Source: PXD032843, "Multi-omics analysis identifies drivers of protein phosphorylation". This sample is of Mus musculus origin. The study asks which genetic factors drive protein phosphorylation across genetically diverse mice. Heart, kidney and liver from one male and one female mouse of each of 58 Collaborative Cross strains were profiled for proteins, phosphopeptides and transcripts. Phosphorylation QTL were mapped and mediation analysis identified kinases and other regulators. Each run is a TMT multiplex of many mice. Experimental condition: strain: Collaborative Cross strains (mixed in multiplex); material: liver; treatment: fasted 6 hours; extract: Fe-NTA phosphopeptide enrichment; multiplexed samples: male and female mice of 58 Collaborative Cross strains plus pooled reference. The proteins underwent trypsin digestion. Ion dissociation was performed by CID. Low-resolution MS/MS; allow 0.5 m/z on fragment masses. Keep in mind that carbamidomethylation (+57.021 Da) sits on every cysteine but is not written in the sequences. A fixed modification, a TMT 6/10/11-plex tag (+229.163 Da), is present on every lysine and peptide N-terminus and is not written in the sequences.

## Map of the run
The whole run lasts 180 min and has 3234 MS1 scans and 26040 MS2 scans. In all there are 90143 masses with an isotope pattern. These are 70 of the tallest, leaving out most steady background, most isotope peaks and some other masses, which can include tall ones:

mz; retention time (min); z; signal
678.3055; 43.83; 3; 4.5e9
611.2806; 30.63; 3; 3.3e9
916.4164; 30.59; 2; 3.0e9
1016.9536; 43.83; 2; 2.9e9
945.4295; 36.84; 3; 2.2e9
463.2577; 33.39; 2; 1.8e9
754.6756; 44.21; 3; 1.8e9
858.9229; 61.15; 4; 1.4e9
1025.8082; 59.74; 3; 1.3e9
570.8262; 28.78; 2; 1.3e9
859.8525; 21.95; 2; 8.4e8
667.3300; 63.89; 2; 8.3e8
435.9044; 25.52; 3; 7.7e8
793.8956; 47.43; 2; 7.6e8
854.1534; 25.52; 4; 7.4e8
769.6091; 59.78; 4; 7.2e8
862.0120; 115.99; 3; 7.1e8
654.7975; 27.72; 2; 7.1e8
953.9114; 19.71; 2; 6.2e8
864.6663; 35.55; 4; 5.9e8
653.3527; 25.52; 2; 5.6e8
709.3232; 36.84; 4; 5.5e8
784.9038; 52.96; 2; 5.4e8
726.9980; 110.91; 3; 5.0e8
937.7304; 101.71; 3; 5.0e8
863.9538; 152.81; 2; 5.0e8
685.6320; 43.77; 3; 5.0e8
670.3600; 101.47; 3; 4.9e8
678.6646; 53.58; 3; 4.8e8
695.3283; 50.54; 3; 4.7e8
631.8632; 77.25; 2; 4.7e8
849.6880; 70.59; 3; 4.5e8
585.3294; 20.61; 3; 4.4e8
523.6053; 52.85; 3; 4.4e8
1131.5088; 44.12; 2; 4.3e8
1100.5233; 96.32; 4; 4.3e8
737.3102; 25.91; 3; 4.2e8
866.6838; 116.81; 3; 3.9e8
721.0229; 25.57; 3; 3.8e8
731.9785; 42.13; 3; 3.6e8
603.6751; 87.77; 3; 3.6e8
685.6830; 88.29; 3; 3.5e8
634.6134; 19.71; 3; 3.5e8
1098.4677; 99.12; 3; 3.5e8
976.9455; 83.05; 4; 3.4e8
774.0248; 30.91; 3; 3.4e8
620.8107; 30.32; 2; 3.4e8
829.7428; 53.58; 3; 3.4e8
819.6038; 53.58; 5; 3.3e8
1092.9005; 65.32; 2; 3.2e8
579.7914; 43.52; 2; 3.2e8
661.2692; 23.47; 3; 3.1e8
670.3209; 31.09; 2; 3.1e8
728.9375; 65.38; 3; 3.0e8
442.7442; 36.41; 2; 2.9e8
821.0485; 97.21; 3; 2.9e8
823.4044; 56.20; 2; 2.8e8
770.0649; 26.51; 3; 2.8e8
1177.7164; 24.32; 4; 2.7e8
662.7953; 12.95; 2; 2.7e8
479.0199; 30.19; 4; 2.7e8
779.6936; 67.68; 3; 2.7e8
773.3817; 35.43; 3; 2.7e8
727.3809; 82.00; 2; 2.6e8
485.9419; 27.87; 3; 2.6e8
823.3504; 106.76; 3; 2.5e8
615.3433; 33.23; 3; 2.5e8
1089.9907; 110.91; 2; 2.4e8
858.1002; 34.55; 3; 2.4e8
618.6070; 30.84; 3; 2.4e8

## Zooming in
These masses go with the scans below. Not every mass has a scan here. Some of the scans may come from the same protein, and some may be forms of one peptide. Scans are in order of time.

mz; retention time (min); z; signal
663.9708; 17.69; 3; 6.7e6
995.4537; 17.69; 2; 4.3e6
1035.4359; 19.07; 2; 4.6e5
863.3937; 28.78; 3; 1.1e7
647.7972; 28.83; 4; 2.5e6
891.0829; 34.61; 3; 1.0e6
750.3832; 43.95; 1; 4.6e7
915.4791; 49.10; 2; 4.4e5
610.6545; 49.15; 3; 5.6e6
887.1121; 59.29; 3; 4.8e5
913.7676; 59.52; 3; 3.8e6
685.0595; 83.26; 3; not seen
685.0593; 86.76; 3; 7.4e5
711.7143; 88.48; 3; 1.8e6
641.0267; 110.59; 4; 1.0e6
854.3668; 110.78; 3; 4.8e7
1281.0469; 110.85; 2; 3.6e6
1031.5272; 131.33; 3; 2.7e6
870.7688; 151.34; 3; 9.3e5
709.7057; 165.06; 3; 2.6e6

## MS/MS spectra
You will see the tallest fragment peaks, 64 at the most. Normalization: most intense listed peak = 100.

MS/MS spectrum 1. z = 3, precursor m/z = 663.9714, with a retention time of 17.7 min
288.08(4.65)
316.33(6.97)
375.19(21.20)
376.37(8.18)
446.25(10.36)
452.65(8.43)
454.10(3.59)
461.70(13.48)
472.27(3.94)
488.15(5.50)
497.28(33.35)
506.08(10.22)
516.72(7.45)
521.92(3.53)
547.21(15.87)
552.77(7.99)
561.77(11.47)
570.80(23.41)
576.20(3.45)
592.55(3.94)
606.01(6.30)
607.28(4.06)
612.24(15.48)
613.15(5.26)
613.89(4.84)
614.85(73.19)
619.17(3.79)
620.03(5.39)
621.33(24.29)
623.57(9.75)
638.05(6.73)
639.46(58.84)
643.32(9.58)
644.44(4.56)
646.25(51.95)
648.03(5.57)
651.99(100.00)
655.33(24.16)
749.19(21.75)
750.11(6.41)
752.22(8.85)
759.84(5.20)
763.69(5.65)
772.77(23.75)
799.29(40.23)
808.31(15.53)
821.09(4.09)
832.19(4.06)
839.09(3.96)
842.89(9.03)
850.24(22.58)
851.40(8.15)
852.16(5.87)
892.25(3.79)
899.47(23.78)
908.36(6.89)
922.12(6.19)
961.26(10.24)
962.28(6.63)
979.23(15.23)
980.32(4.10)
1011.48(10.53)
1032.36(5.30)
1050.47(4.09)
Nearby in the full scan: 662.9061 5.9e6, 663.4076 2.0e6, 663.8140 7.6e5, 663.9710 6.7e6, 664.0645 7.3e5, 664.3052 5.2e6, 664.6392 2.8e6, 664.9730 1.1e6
Candidate: GS[+79.9663]PSGGSTAETSDTASIR 0.85; else GSPS[+79.9663]GGSTAETSDTASIR 0.10
Protein: NHS-like protein 3 (Nhsl3, A2A7S8)
Labelled peaks (top candidate): 288.08 y2, 375.19 y3, 446.25 y4, 547.21 y5, 749.19 y7, 850.24 y8, 979.23 y9, 1050.47 y10, 576.20 y11++, 454.10 b2, 638.05 b4, 752.22 b6, 1011.48 b9, 506.08 b9++, 570.80 b10++, 621.33 b11++, 772.77 b14++, 808.31 b15++, 908.36 b17++, 639.46 y13-H2O++, 497.28 b9-H2O++, 561.77 b10-H2O++, 612.24 b11-H2O++, 799.29 b15-H2O++, 842.89 b16-H2O++, 899.47 b17-H2O++, 750.11 y7 M+1, 851.40 y8 M+1, 980.32 y9 M+1

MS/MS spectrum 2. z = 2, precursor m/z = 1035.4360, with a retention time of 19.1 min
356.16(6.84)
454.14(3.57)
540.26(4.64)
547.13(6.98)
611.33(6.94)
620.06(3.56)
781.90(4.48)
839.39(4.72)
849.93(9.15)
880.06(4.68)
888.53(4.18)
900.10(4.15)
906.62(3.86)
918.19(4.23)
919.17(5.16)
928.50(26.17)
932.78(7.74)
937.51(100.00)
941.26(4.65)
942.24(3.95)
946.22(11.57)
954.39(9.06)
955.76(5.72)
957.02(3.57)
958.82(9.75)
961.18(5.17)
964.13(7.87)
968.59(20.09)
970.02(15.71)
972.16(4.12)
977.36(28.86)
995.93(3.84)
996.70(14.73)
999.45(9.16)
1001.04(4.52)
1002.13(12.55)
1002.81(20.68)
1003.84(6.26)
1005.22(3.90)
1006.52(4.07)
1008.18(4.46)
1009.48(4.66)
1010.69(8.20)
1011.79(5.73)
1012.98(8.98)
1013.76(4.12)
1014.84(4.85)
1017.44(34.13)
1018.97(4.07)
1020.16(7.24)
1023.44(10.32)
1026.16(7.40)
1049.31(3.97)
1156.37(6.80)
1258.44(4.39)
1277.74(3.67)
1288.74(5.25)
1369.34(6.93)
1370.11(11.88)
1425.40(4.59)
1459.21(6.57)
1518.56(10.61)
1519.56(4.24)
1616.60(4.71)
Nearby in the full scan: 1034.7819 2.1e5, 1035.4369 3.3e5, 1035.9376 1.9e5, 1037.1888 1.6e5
Candidate: GS[+79.9663]PSGGSTAETS[+79.9663]DTASIR 0.40; else GS[+79.9663]PSGGSTAET[+79.9663]SDTASIR 0.15; else GS[+79.9663]PSGGS[+79.9663]TAETSDTASIR 0.10; else GS[+79.9663]PSGGST[+79.9663]AETSDTASIR 0.10; else something unlisted 0.25
Protein: NHS-like protein 3 (Nhsl3, A2A7S8), if the peptide is right
Labelled peaks (top candidate): 547.13 y5, 1616.60 y16, 454.14 b2, 839.39 b7, 1277.74 y13-H3PO4, 1518.56 y16-H3PO4, 356.16 b2-H3PO4, 540.26 b4-H3PO4, 1425.40 b13-H3PO4

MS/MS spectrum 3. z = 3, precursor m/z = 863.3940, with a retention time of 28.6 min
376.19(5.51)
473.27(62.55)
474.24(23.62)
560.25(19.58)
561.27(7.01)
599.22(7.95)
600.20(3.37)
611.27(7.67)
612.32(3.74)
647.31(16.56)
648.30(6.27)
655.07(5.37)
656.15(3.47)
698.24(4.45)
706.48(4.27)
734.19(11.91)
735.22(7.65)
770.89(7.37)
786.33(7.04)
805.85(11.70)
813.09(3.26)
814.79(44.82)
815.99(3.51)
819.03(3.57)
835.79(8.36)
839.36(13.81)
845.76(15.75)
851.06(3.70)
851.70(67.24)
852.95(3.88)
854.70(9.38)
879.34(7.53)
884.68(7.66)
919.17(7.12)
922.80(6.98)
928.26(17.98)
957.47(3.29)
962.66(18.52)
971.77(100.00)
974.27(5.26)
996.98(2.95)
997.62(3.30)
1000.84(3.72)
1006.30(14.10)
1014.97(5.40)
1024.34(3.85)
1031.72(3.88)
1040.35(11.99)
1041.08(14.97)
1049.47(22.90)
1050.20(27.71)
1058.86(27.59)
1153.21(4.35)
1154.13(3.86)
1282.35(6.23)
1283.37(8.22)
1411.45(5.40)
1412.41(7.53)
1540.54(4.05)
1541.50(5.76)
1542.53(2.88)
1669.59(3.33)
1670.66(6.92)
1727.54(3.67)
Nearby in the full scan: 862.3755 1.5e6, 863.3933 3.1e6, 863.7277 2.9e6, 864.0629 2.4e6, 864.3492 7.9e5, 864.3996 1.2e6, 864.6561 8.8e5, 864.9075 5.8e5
Candidate: AQAVS[+79.9663]EEEEEEEGQSSSPK 0.99
Protein: ATP-dependent RNA helicase DDX24 (Ddx24, Q9ESV0)
Labelled peaks: 376.19 y1, 473.27 y2, 560.25 y3, 647.31 y4, 734.19 y5, 599.22 b4, 1024.34 b7, 1282.35 b9, 1411.45 b10, 1540.54 b11, 770.89 b11++, 1669.59 b12, 835.79 b12++, 928.26 b14++, 971.77 b15++, 1014.97 b16++, 1058.86 b17++, 786.33 b12-H3PO4++, 814.79 b13-H3PO4++, 854.70 b13-H2O++, 1049.47 b17-H2O++, 474.24 y2 M+1, 561.27 y3 M+1, 600.20 b4 M+1, 648.30 y4 M+1

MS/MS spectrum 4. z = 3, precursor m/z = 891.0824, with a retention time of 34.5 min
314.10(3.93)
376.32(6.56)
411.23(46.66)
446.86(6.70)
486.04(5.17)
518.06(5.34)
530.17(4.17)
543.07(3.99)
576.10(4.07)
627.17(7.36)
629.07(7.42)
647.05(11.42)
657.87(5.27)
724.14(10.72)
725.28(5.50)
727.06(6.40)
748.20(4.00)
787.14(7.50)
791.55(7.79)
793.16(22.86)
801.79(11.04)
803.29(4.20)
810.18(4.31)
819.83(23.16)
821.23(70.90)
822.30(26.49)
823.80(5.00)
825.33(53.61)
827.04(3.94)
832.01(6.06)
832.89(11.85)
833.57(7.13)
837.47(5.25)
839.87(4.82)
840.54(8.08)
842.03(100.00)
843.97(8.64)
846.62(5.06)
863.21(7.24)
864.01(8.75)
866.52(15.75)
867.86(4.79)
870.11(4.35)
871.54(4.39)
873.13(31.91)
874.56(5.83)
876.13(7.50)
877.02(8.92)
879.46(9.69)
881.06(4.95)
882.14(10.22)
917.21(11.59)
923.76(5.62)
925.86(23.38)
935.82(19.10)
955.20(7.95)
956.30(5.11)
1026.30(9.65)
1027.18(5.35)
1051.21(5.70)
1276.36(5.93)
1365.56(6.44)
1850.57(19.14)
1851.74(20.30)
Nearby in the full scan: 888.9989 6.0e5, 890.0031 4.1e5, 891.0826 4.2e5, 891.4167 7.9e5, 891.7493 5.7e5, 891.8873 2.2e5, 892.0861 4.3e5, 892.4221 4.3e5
Candidate: GGS[+79.9663]EGQPEGSVASNNVAPPPPGGSGR 0.70; else GGSEGQPEGS[+79.9663]VASNNVAPPPPGGSGR 0.15; else something unlisted 0.15
Protein: NHS-like protein 3 (Nhsl3, A2A7S8)
Labelled peaks (top candidate): 530.17 y6, 627.17 y7, 314.10 y7++, 724.14 y8, 821.23 y9, 411.23 y9++, 446.86 y10++, 923.76 y20++, 825.33 b6, 1051.21 b8, 1365.56 b12, 840.54 b15++, 1850.57 b17, 925.86 b17++, 803.29 y9-H2O, 801.79 y18-H2O++, 866.52 y19-H2O++, 1276.36 b11-H2O, 791.55 b15-H3PO4++, 877.02 b17-H3PO4++, 917.21 b17-H2O++ or b17-NH3++, 725.28 y8 M+1, 822.30 y9 M+1, 1851.74 b17 M+1

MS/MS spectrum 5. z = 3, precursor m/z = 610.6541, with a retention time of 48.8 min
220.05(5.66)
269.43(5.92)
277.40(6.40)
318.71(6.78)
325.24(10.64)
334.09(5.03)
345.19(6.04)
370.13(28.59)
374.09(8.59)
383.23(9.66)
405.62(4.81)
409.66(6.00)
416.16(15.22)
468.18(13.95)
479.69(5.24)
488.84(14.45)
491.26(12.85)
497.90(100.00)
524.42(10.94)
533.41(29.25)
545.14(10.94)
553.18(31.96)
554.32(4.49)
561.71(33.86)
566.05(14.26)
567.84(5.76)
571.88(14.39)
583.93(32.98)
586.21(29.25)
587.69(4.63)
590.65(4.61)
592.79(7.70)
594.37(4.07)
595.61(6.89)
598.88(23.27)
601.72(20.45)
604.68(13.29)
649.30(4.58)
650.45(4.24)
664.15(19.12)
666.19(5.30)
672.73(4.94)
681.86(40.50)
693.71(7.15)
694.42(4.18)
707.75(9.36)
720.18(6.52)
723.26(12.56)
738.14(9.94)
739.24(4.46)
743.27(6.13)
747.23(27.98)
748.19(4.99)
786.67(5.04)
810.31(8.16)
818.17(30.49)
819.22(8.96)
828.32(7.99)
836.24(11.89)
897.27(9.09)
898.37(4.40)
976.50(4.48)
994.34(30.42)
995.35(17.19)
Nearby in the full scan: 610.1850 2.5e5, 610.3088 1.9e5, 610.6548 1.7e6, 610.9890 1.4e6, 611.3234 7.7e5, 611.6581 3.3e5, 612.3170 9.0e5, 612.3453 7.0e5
Candidate: AS[+79.9663]PVTAPSSGLHAAVR 0.99
Protein: NHS-like protein 3 (Nhsl3, A2A7S8)
Labelled peaks: 345.19 y3, 416.16 y4, 553.18 y5, 666.19 y6, 723.26 y7, 810.31 y8, 405.62 y8++, 897.27 y9, 994.34 y10, 497.90 y10++, 533.41 y11++, 583.93 y12++, 681.86 y14++, 468.18 b2, 664.15 b4, 383.23 b5++, 836.24 b6, 707.75 b12++, 743.27 b13++, 828.32 b15++, 649.30 y6-NH3, 488.84 y10-H2O++, 672.73 y14-H2O++, 370.13 b2-H3PO4, 747.23 b5-H2O, 818.17 b6-H2O, 545.14 b9-H2O++, 694.42 b13-H3PO4++, 604.68 parent-H2O+++, 748.19 b5-H2O M+1, 819.22 b6-H2O M+1, 898.37 y9 M+1, 995.35 y10 M+1

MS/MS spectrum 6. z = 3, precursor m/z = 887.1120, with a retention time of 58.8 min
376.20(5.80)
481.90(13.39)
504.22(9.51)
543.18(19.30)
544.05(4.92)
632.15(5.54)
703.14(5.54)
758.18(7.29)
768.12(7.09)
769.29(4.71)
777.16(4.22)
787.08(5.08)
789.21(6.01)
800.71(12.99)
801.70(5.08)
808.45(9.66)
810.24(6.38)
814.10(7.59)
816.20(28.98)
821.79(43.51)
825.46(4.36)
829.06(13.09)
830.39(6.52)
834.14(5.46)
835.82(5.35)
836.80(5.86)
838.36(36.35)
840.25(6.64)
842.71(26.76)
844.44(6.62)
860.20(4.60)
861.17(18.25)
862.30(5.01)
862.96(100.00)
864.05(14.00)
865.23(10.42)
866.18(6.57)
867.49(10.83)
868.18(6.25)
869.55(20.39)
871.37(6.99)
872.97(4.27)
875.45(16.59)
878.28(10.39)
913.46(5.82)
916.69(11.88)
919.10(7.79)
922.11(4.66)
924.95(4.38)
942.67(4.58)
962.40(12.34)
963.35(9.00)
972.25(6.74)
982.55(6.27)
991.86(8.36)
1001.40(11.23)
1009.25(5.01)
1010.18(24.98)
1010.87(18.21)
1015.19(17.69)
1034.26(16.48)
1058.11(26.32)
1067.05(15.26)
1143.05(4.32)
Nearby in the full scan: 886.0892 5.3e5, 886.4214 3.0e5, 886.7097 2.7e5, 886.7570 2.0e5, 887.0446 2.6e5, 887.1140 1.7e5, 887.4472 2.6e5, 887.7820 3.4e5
Candidate: DES[+79.9663]PPPSPPPSYHPPPPPTK 0.75; else DESPPPSPPPS[+79.9663]YHPPPPPTK 0.05; else DESPPPS[+79.9663]PPPSYHPPPPPTK 0.05
Protein: NHS-like protein 3 (Nhsl3, A2A7S8)
Labelled peaks (top candidate): 376.20 y1, 962.40 y7, 481.90 y7++, 1010.18 y17++, 543.18 b3-H3PO4, 800.71 b13-H3PO4++, 544.05 b3-H3PO4 M+1, 963.35 y7 M+1

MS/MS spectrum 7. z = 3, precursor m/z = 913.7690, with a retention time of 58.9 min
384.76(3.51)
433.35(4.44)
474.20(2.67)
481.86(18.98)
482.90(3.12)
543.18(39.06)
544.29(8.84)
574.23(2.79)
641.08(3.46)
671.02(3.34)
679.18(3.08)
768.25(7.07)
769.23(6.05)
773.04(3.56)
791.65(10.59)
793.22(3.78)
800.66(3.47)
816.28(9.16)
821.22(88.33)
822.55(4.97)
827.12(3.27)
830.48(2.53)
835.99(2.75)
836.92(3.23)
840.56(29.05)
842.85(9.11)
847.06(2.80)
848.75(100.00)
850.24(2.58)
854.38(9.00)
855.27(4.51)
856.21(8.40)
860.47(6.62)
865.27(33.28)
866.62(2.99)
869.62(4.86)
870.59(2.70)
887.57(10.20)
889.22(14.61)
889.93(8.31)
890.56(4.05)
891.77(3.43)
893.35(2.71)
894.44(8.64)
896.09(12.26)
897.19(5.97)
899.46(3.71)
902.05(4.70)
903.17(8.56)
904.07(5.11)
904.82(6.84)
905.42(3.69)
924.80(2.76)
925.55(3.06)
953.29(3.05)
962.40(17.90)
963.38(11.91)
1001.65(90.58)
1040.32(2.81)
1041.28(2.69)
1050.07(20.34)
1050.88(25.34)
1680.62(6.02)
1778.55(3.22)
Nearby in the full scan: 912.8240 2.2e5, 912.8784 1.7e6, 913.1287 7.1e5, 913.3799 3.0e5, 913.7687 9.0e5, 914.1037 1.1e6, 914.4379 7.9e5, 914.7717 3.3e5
Candidate: DES[+79.9663]PPPS[+79.9663]PPPSYHPPPPPTK 0.85; else DES[+79.9663]PPPSPPPS[+79.9663]YHPPPPPTK 0.15
Protein: NHS-like protein 3 (Nhsl3, A2A7S8)
Labelled peaks (top candidate): 574.23 y3, 768.25 y5, 384.76 y5++, 865.27 y6, 962.40 y7, 481.86 y7++, 1001.65 y16++, 1050.07 y17++, 474.20 b2, 641.08 b3, 896.09 y14-NH3++, 543.18 b3-H3PO4, 840.56 b13-H3PO4++, 821.22 y13++ or b12++, 889.22 b13++ or b14-H3PO4++, 544.29 b3-H3PO4 M+1, 963.38 y7 M+1

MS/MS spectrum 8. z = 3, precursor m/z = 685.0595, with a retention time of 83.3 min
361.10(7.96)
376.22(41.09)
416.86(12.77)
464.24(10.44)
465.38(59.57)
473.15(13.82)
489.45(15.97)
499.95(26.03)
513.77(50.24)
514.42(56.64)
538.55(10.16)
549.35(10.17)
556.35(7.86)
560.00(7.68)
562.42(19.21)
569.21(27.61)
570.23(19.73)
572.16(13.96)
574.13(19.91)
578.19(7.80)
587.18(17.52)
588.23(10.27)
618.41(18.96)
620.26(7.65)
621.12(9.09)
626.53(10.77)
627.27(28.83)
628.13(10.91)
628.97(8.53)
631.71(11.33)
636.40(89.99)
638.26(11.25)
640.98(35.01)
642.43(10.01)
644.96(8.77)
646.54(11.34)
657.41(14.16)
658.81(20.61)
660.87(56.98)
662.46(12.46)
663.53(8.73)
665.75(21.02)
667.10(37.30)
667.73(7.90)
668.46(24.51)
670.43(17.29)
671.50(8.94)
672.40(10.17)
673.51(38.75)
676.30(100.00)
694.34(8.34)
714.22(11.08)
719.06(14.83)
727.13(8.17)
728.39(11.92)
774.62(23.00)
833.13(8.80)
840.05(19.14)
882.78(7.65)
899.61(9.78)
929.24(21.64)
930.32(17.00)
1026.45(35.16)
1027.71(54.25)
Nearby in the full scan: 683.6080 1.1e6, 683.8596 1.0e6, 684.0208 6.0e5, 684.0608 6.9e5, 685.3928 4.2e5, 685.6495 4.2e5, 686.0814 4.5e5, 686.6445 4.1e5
Candidate: KPSVGVPPPS[+79.9663]PSLPR 0.90; else KPSVGVPPPSPS[+79.9663]LPR 0.05
Protein: NHS-like protein 3 (Nhsl3, A2A7S8)
Labelled peaks (top candidate): 569.21 y5, 833.13 y7, 514.42 y9++, 587.18 b1, 464.24 b5++, 1026.45 b6, 513.77 b6++, 562.42 b7++, 638.26 y6-H3PO4, 636.40 y13-H3PO4++, 416.86 y8-H3PO4++ or y7++, 465.38 y9-H3PO4++ or y8++

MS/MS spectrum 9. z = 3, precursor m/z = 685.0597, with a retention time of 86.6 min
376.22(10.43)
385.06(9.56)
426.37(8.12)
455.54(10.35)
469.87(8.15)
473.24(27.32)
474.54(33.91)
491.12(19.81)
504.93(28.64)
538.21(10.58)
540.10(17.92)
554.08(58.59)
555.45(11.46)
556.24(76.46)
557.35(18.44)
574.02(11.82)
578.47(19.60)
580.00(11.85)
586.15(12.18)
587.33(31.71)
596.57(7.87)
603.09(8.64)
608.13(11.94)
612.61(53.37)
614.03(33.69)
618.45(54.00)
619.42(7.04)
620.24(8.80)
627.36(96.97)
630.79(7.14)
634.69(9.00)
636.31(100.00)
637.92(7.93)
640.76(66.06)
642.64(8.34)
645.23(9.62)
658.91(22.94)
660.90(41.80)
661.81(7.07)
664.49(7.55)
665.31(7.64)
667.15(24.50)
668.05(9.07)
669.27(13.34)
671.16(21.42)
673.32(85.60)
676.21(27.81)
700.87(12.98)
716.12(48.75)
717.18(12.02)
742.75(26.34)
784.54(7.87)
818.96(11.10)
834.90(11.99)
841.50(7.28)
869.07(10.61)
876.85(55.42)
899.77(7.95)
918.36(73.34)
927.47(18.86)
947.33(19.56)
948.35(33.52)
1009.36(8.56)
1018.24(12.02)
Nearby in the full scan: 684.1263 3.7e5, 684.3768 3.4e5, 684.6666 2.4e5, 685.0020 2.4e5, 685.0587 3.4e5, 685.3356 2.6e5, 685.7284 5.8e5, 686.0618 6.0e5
Candidate: KPS[+79.9663]VGVPPPSPSLPR 0.80; else KPSVGVPPPS[+79.9663]PSLPR 0.10
Protein: NHS-like protein 3 (Nhsl3, A2A7S8)
Labelled peaks (top candidate): 385.06 y3, 474.54 y9++, 587.33 b1, 834.90 b12++, 455.54 b5-H3PO4++, 742.75 b11-H3PO4++ or b10++

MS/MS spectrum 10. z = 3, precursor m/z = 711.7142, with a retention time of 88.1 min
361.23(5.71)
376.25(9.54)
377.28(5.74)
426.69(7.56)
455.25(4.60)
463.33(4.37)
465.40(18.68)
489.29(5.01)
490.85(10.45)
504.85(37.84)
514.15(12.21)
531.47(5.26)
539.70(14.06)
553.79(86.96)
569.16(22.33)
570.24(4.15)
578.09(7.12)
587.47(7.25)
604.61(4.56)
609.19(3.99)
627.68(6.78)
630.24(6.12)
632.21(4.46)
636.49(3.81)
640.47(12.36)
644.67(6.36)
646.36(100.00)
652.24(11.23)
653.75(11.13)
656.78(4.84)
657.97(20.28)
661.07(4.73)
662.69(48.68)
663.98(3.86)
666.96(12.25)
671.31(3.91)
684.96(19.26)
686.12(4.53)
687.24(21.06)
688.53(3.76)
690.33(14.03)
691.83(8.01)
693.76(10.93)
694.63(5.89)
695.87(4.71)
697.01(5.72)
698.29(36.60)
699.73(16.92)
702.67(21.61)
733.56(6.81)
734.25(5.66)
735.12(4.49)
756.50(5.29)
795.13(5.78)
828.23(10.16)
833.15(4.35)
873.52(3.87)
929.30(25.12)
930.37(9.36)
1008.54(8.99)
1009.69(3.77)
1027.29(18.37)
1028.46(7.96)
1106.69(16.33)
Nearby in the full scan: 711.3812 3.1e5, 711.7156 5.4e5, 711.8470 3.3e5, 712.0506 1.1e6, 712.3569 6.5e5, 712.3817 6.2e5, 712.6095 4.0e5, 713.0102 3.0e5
Compared with scan 8, the neutral mass is about 79.96 Da heavier. Shared peaks include that scan's b1, y5 and y9++. Moved by the same mass: that scan's b6 to 1106.69.
Candidate: KPS[+79.9663]VGVPPPS[+79.9663]PSLPR 0.75; else KPS[+79.9663]VGVPPPSPS[+79.9663]LPR 0.20
Protein: NHS-like protein 3 (Nhsl3, A2A7S8)
Labelled peaks (top candidate): 569.16 y5, 1027.29 y9, 514.15 y9++, 587.47 b1, 1106.69 b6, 699.73 b9++, 1008.54 b6-H3PO4, 690.33 b9-H2O++, 465.40 y9-H3PO4++ or y8++, 553.79 b6++ or b7-H3PO4++, 570.24 y5 M+1, 1009.69 b6-H3PO4 M+1

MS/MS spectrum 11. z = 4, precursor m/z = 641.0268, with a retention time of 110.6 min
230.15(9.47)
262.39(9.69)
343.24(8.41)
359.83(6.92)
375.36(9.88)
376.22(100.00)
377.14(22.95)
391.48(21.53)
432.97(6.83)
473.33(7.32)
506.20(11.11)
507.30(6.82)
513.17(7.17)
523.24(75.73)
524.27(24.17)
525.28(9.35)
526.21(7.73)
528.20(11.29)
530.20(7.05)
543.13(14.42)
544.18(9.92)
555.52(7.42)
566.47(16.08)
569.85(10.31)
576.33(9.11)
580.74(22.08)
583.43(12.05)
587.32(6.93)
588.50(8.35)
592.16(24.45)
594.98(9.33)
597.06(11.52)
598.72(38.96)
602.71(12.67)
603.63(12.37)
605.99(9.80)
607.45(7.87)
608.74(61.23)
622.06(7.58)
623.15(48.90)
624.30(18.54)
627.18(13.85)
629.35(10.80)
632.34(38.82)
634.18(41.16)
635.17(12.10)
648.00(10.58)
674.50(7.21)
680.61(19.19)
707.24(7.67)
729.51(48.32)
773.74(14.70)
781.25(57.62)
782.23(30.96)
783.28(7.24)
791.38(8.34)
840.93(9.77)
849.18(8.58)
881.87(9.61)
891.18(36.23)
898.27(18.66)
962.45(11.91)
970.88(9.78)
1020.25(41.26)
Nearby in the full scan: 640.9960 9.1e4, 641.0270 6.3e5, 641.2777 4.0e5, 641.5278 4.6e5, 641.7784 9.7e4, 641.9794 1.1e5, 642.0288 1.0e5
Candidate: IYQFPDCDS[+79.9663]DEDEDFK 0.90
Protein: Septin-4 (Septin4, P28661)
Labelled peaks: 376.22 y1, 523.24 y2, 891.18 y12++, 343.24 b1, 634.18 b3, 781.25 b4, 898.27 b12++, 962.45 b13++, 1020.25 b14++, 791.38 b11-H3PO4++, 970.88 b14-H3PO4++, 377.14 y1 M+1, 524.27 y2 M+1, 635.17 b3 M+1, 782.23 b4 M+1

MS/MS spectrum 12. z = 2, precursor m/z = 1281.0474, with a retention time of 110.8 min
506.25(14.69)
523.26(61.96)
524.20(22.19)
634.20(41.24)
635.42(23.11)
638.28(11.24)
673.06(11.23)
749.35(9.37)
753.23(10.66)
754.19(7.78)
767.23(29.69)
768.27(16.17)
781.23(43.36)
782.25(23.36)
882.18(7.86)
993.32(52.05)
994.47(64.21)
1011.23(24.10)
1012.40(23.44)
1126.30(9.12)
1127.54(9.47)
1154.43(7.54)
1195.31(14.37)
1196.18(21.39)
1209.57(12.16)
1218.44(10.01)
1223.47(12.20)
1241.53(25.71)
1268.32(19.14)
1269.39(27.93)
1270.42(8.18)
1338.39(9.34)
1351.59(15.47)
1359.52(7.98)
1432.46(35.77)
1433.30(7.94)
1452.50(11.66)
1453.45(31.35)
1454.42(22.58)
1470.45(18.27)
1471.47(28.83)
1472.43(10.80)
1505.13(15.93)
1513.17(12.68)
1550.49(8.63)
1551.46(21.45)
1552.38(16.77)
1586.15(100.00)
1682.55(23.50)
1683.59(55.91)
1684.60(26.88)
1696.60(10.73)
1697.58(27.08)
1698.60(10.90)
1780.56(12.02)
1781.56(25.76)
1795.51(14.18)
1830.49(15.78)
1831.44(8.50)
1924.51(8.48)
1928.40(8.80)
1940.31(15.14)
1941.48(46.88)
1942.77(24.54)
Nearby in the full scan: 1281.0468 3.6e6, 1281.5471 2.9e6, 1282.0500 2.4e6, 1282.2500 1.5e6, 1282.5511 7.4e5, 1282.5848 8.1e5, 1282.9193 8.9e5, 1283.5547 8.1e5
Same neutral mass as scan 11, at another charge and at about the same time. Shared peaks include scan 11's b3, b4 and y2.
Candidate: IYQFPDCDS[+79.9663]DEDEDFK 0.99
Protein: Septin-4 (Septin4, P28661)
Labelled peaks: 523.26 y2, 638.28 y3, 767.23 y4, 882.18 y5, 1011.23 y6, 1126.30 y7, 1683.59 y11, 1780.56 y12, 506.25 b2, 634.20 b3, 781.23 b4, 993.32 b6, 1268.32 b8, 1550.49 b10, 1195.31 y8-H3PO4, 1470.45 y10-H3PO4, 1551.46 y10-NH3, 1682.55 y12-H3PO4, 1452.50 b10-H3PO4, 1696.60 b12-H3PO4, 753.23 a4, 524.20 y2 M+1, 768.27 y4 M+1, 782.25 b4 M+1, 1552.38 y10-NH3 M+1, 1684.60 y11 M+1

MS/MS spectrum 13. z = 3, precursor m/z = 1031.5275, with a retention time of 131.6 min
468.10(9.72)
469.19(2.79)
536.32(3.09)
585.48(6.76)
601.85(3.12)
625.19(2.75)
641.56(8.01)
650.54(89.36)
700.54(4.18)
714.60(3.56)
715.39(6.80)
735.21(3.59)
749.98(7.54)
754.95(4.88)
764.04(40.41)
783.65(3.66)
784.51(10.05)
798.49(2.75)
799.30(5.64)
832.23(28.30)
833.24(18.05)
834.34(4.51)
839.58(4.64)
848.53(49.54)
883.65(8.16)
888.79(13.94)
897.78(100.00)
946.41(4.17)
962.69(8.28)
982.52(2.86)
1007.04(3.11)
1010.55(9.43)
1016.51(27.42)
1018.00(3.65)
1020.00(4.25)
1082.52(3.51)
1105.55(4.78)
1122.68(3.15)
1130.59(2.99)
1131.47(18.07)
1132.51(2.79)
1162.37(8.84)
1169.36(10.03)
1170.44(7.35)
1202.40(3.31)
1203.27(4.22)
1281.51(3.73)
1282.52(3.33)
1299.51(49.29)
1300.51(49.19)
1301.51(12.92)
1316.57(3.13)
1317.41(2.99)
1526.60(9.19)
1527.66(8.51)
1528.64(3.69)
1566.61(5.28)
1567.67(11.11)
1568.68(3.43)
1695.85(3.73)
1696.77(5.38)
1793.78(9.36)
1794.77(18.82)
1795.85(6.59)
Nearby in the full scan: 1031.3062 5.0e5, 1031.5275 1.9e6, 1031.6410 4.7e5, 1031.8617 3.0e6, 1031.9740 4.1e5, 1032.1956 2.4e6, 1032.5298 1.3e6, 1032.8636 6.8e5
Candidate: LTRES[+79.9663]GTDFPIPAVPPGTDPETEK 0.50; else LT[+79.9663]RESGTDFPIPAVPPGTDPETEK 0.25; else LTRESGT[+79.9663]DFPIPAVPPGTDPETEK 0.15
Protein: Septin-4 (Septin4, P28661)
Labelled peaks (top candidate): 832.23 y5, 1105.55 y8, 1202.40 y9, 601.85 y9++, 1299.51 y10, 650.54 y10++, 1566.61 y13, 962.69 y16++, 1020.00 y17++, 883.65 y22+++, 1169.36 b8, 1316.57 b9, 1526.60 b11, 764.04 b11++, 1793.78 b14, 897.78 b14++, 1131.47 b19++, 1281.51 y10-H2O, 468.10 b6-H2O++, 536.32 b8-H3PO4++, 799.30 b13-H3PO4++, 1695.85 b14-H3PO4, 848.53 b14-H3PO4++, 1082.52 b19-H3PO4++, 1130.59 b20-H3PO4++, 833.24 y5 M+1, 1300.51 y10 M+1, 1317.41 b9 M+1, 1527.66 b11 M+1

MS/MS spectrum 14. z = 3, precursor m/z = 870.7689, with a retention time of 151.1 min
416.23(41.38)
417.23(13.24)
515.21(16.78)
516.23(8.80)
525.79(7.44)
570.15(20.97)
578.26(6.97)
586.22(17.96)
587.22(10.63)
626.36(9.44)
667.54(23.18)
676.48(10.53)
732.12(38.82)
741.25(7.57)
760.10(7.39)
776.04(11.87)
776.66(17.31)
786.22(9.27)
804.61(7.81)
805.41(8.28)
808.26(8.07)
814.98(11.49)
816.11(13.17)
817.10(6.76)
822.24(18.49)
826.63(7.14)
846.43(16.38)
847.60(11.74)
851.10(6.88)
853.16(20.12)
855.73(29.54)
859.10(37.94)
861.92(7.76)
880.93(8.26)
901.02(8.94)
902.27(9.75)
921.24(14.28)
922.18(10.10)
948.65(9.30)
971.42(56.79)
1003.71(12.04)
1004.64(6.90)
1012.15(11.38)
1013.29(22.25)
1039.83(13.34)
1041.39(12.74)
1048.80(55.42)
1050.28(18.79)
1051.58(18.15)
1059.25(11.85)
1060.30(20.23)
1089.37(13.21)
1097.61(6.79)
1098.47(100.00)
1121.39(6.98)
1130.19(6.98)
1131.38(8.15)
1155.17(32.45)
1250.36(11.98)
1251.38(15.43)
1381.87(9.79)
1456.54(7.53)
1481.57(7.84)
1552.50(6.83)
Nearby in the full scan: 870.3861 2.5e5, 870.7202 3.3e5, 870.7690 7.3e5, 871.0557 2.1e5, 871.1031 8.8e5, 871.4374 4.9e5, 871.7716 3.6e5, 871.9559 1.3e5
Candidate: VS[+79.9663]LQALEAETEAGTDAEAVIQR 0.99
Protein: NHS-like protein 3 (Nhsl3, A2A7S8)
Labelled peaks: 416.23 y3, 515.21 y4, 586.22 y5, 786.22 y7, 1059.25 y10, 902.27 y17++, 808.26 b5, 921.24 b6, 1050.28 b7, 525.79 b7++, 1121.39 b8, 1250.36 b9, 741.25 b11++, 776.66 b12++, 804.61 b13++, 855.73 b14++, 948.65 b16++, 1013.29 b17++, 1098.47 b19++, 1041.39 y10-H2O, 732.12 b11-H2O++, 846.43 b14-H2O++, 1048.80 b18++ or b19-H3PO4++, 417.23 y3 M+1, 922.18 b6 M+1

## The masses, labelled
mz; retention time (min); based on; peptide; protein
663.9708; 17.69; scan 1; GS[+79.9663]PSGGSTAETSDTASIR (site uncertain); Nhsl3
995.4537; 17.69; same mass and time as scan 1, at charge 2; GS[+79.9663]PSGGSTAETSDTASIR (site uncertain); Nhsl3
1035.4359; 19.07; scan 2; GS[+79.9663]PSGGSTAETS[+79.9663]DTASIR (only a guess); Nhsl3, if the peptide is right
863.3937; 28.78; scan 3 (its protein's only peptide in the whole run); AQAVS[+79.9663]EEEEEEEGQSSSPK; Ddx24 (rests on one peptide)
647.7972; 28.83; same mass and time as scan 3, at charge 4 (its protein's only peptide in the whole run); AQAVS[+79.9663]EEEEEEEGQSSSPK; Ddx24 (rests on one peptide)
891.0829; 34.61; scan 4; GGS[+79.9663]EGQPEGSVASNNVAPPPPGGSGR (site uncertain); Nhsl3
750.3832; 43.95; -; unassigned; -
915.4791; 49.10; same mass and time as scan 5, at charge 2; AS[+79.9663]PVTAPSSGLHAAVR; Nhsl3
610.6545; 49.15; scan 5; AS[+79.9663]PVTAPSSGLHAAVR; Nhsl3
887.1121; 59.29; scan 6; DES[+79.9663]PPPSPPPSYHPPPPPTK (site uncertain); Nhsl3
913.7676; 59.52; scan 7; DES[+79.9663]PPPS[+79.9663]PPPSYHPPPPPTK (site uncertain); Nhsl3
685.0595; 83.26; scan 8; KPSVGVPPPS[+79.9663]PSLPR (site uncertain); Nhsl3
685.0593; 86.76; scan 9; KPS[+79.9663]VGVPPPSPSLPR (site uncertain); Nhsl3
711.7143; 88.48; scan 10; KPS[+79.9663]VGVPPPS[+79.9663]PSLPR (site uncertain); Nhsl3
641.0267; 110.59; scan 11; IYQFPDCDS[+79.9663]DEDEDFK; Septin4
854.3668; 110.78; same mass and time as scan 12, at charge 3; IYQFPDCDS[+79.9663]DEDEDFK; Septin4
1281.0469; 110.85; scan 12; IYQFPDCDS[+79.9663]DEDEDFK; Septin4
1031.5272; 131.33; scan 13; LTRES[+79.9663]GTDFPIPAVPPGTDPETEK (site uncertain); Septin4
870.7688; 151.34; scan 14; VS[+79.9663]LQALEAETEAGTDAEAVIQR; Nhsl3
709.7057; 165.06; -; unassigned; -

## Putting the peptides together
- Scans 1, 4, 5, 6, 7, 8, 9, 10 and 14: 6 peptides of NHS-like protein 3 (Nhsl3, A2A7S8). These scans cover residues 212-233, 375-418, 665-684, 841-856 and 950-964 of its 1013 residues. Scan 2 may belong here too.
- Scans 11, 12 and 13: 2 peptides of Septin-4 (Septin4, P28661). These scans cover residues 317-332 and 428-451 of its 478 residues.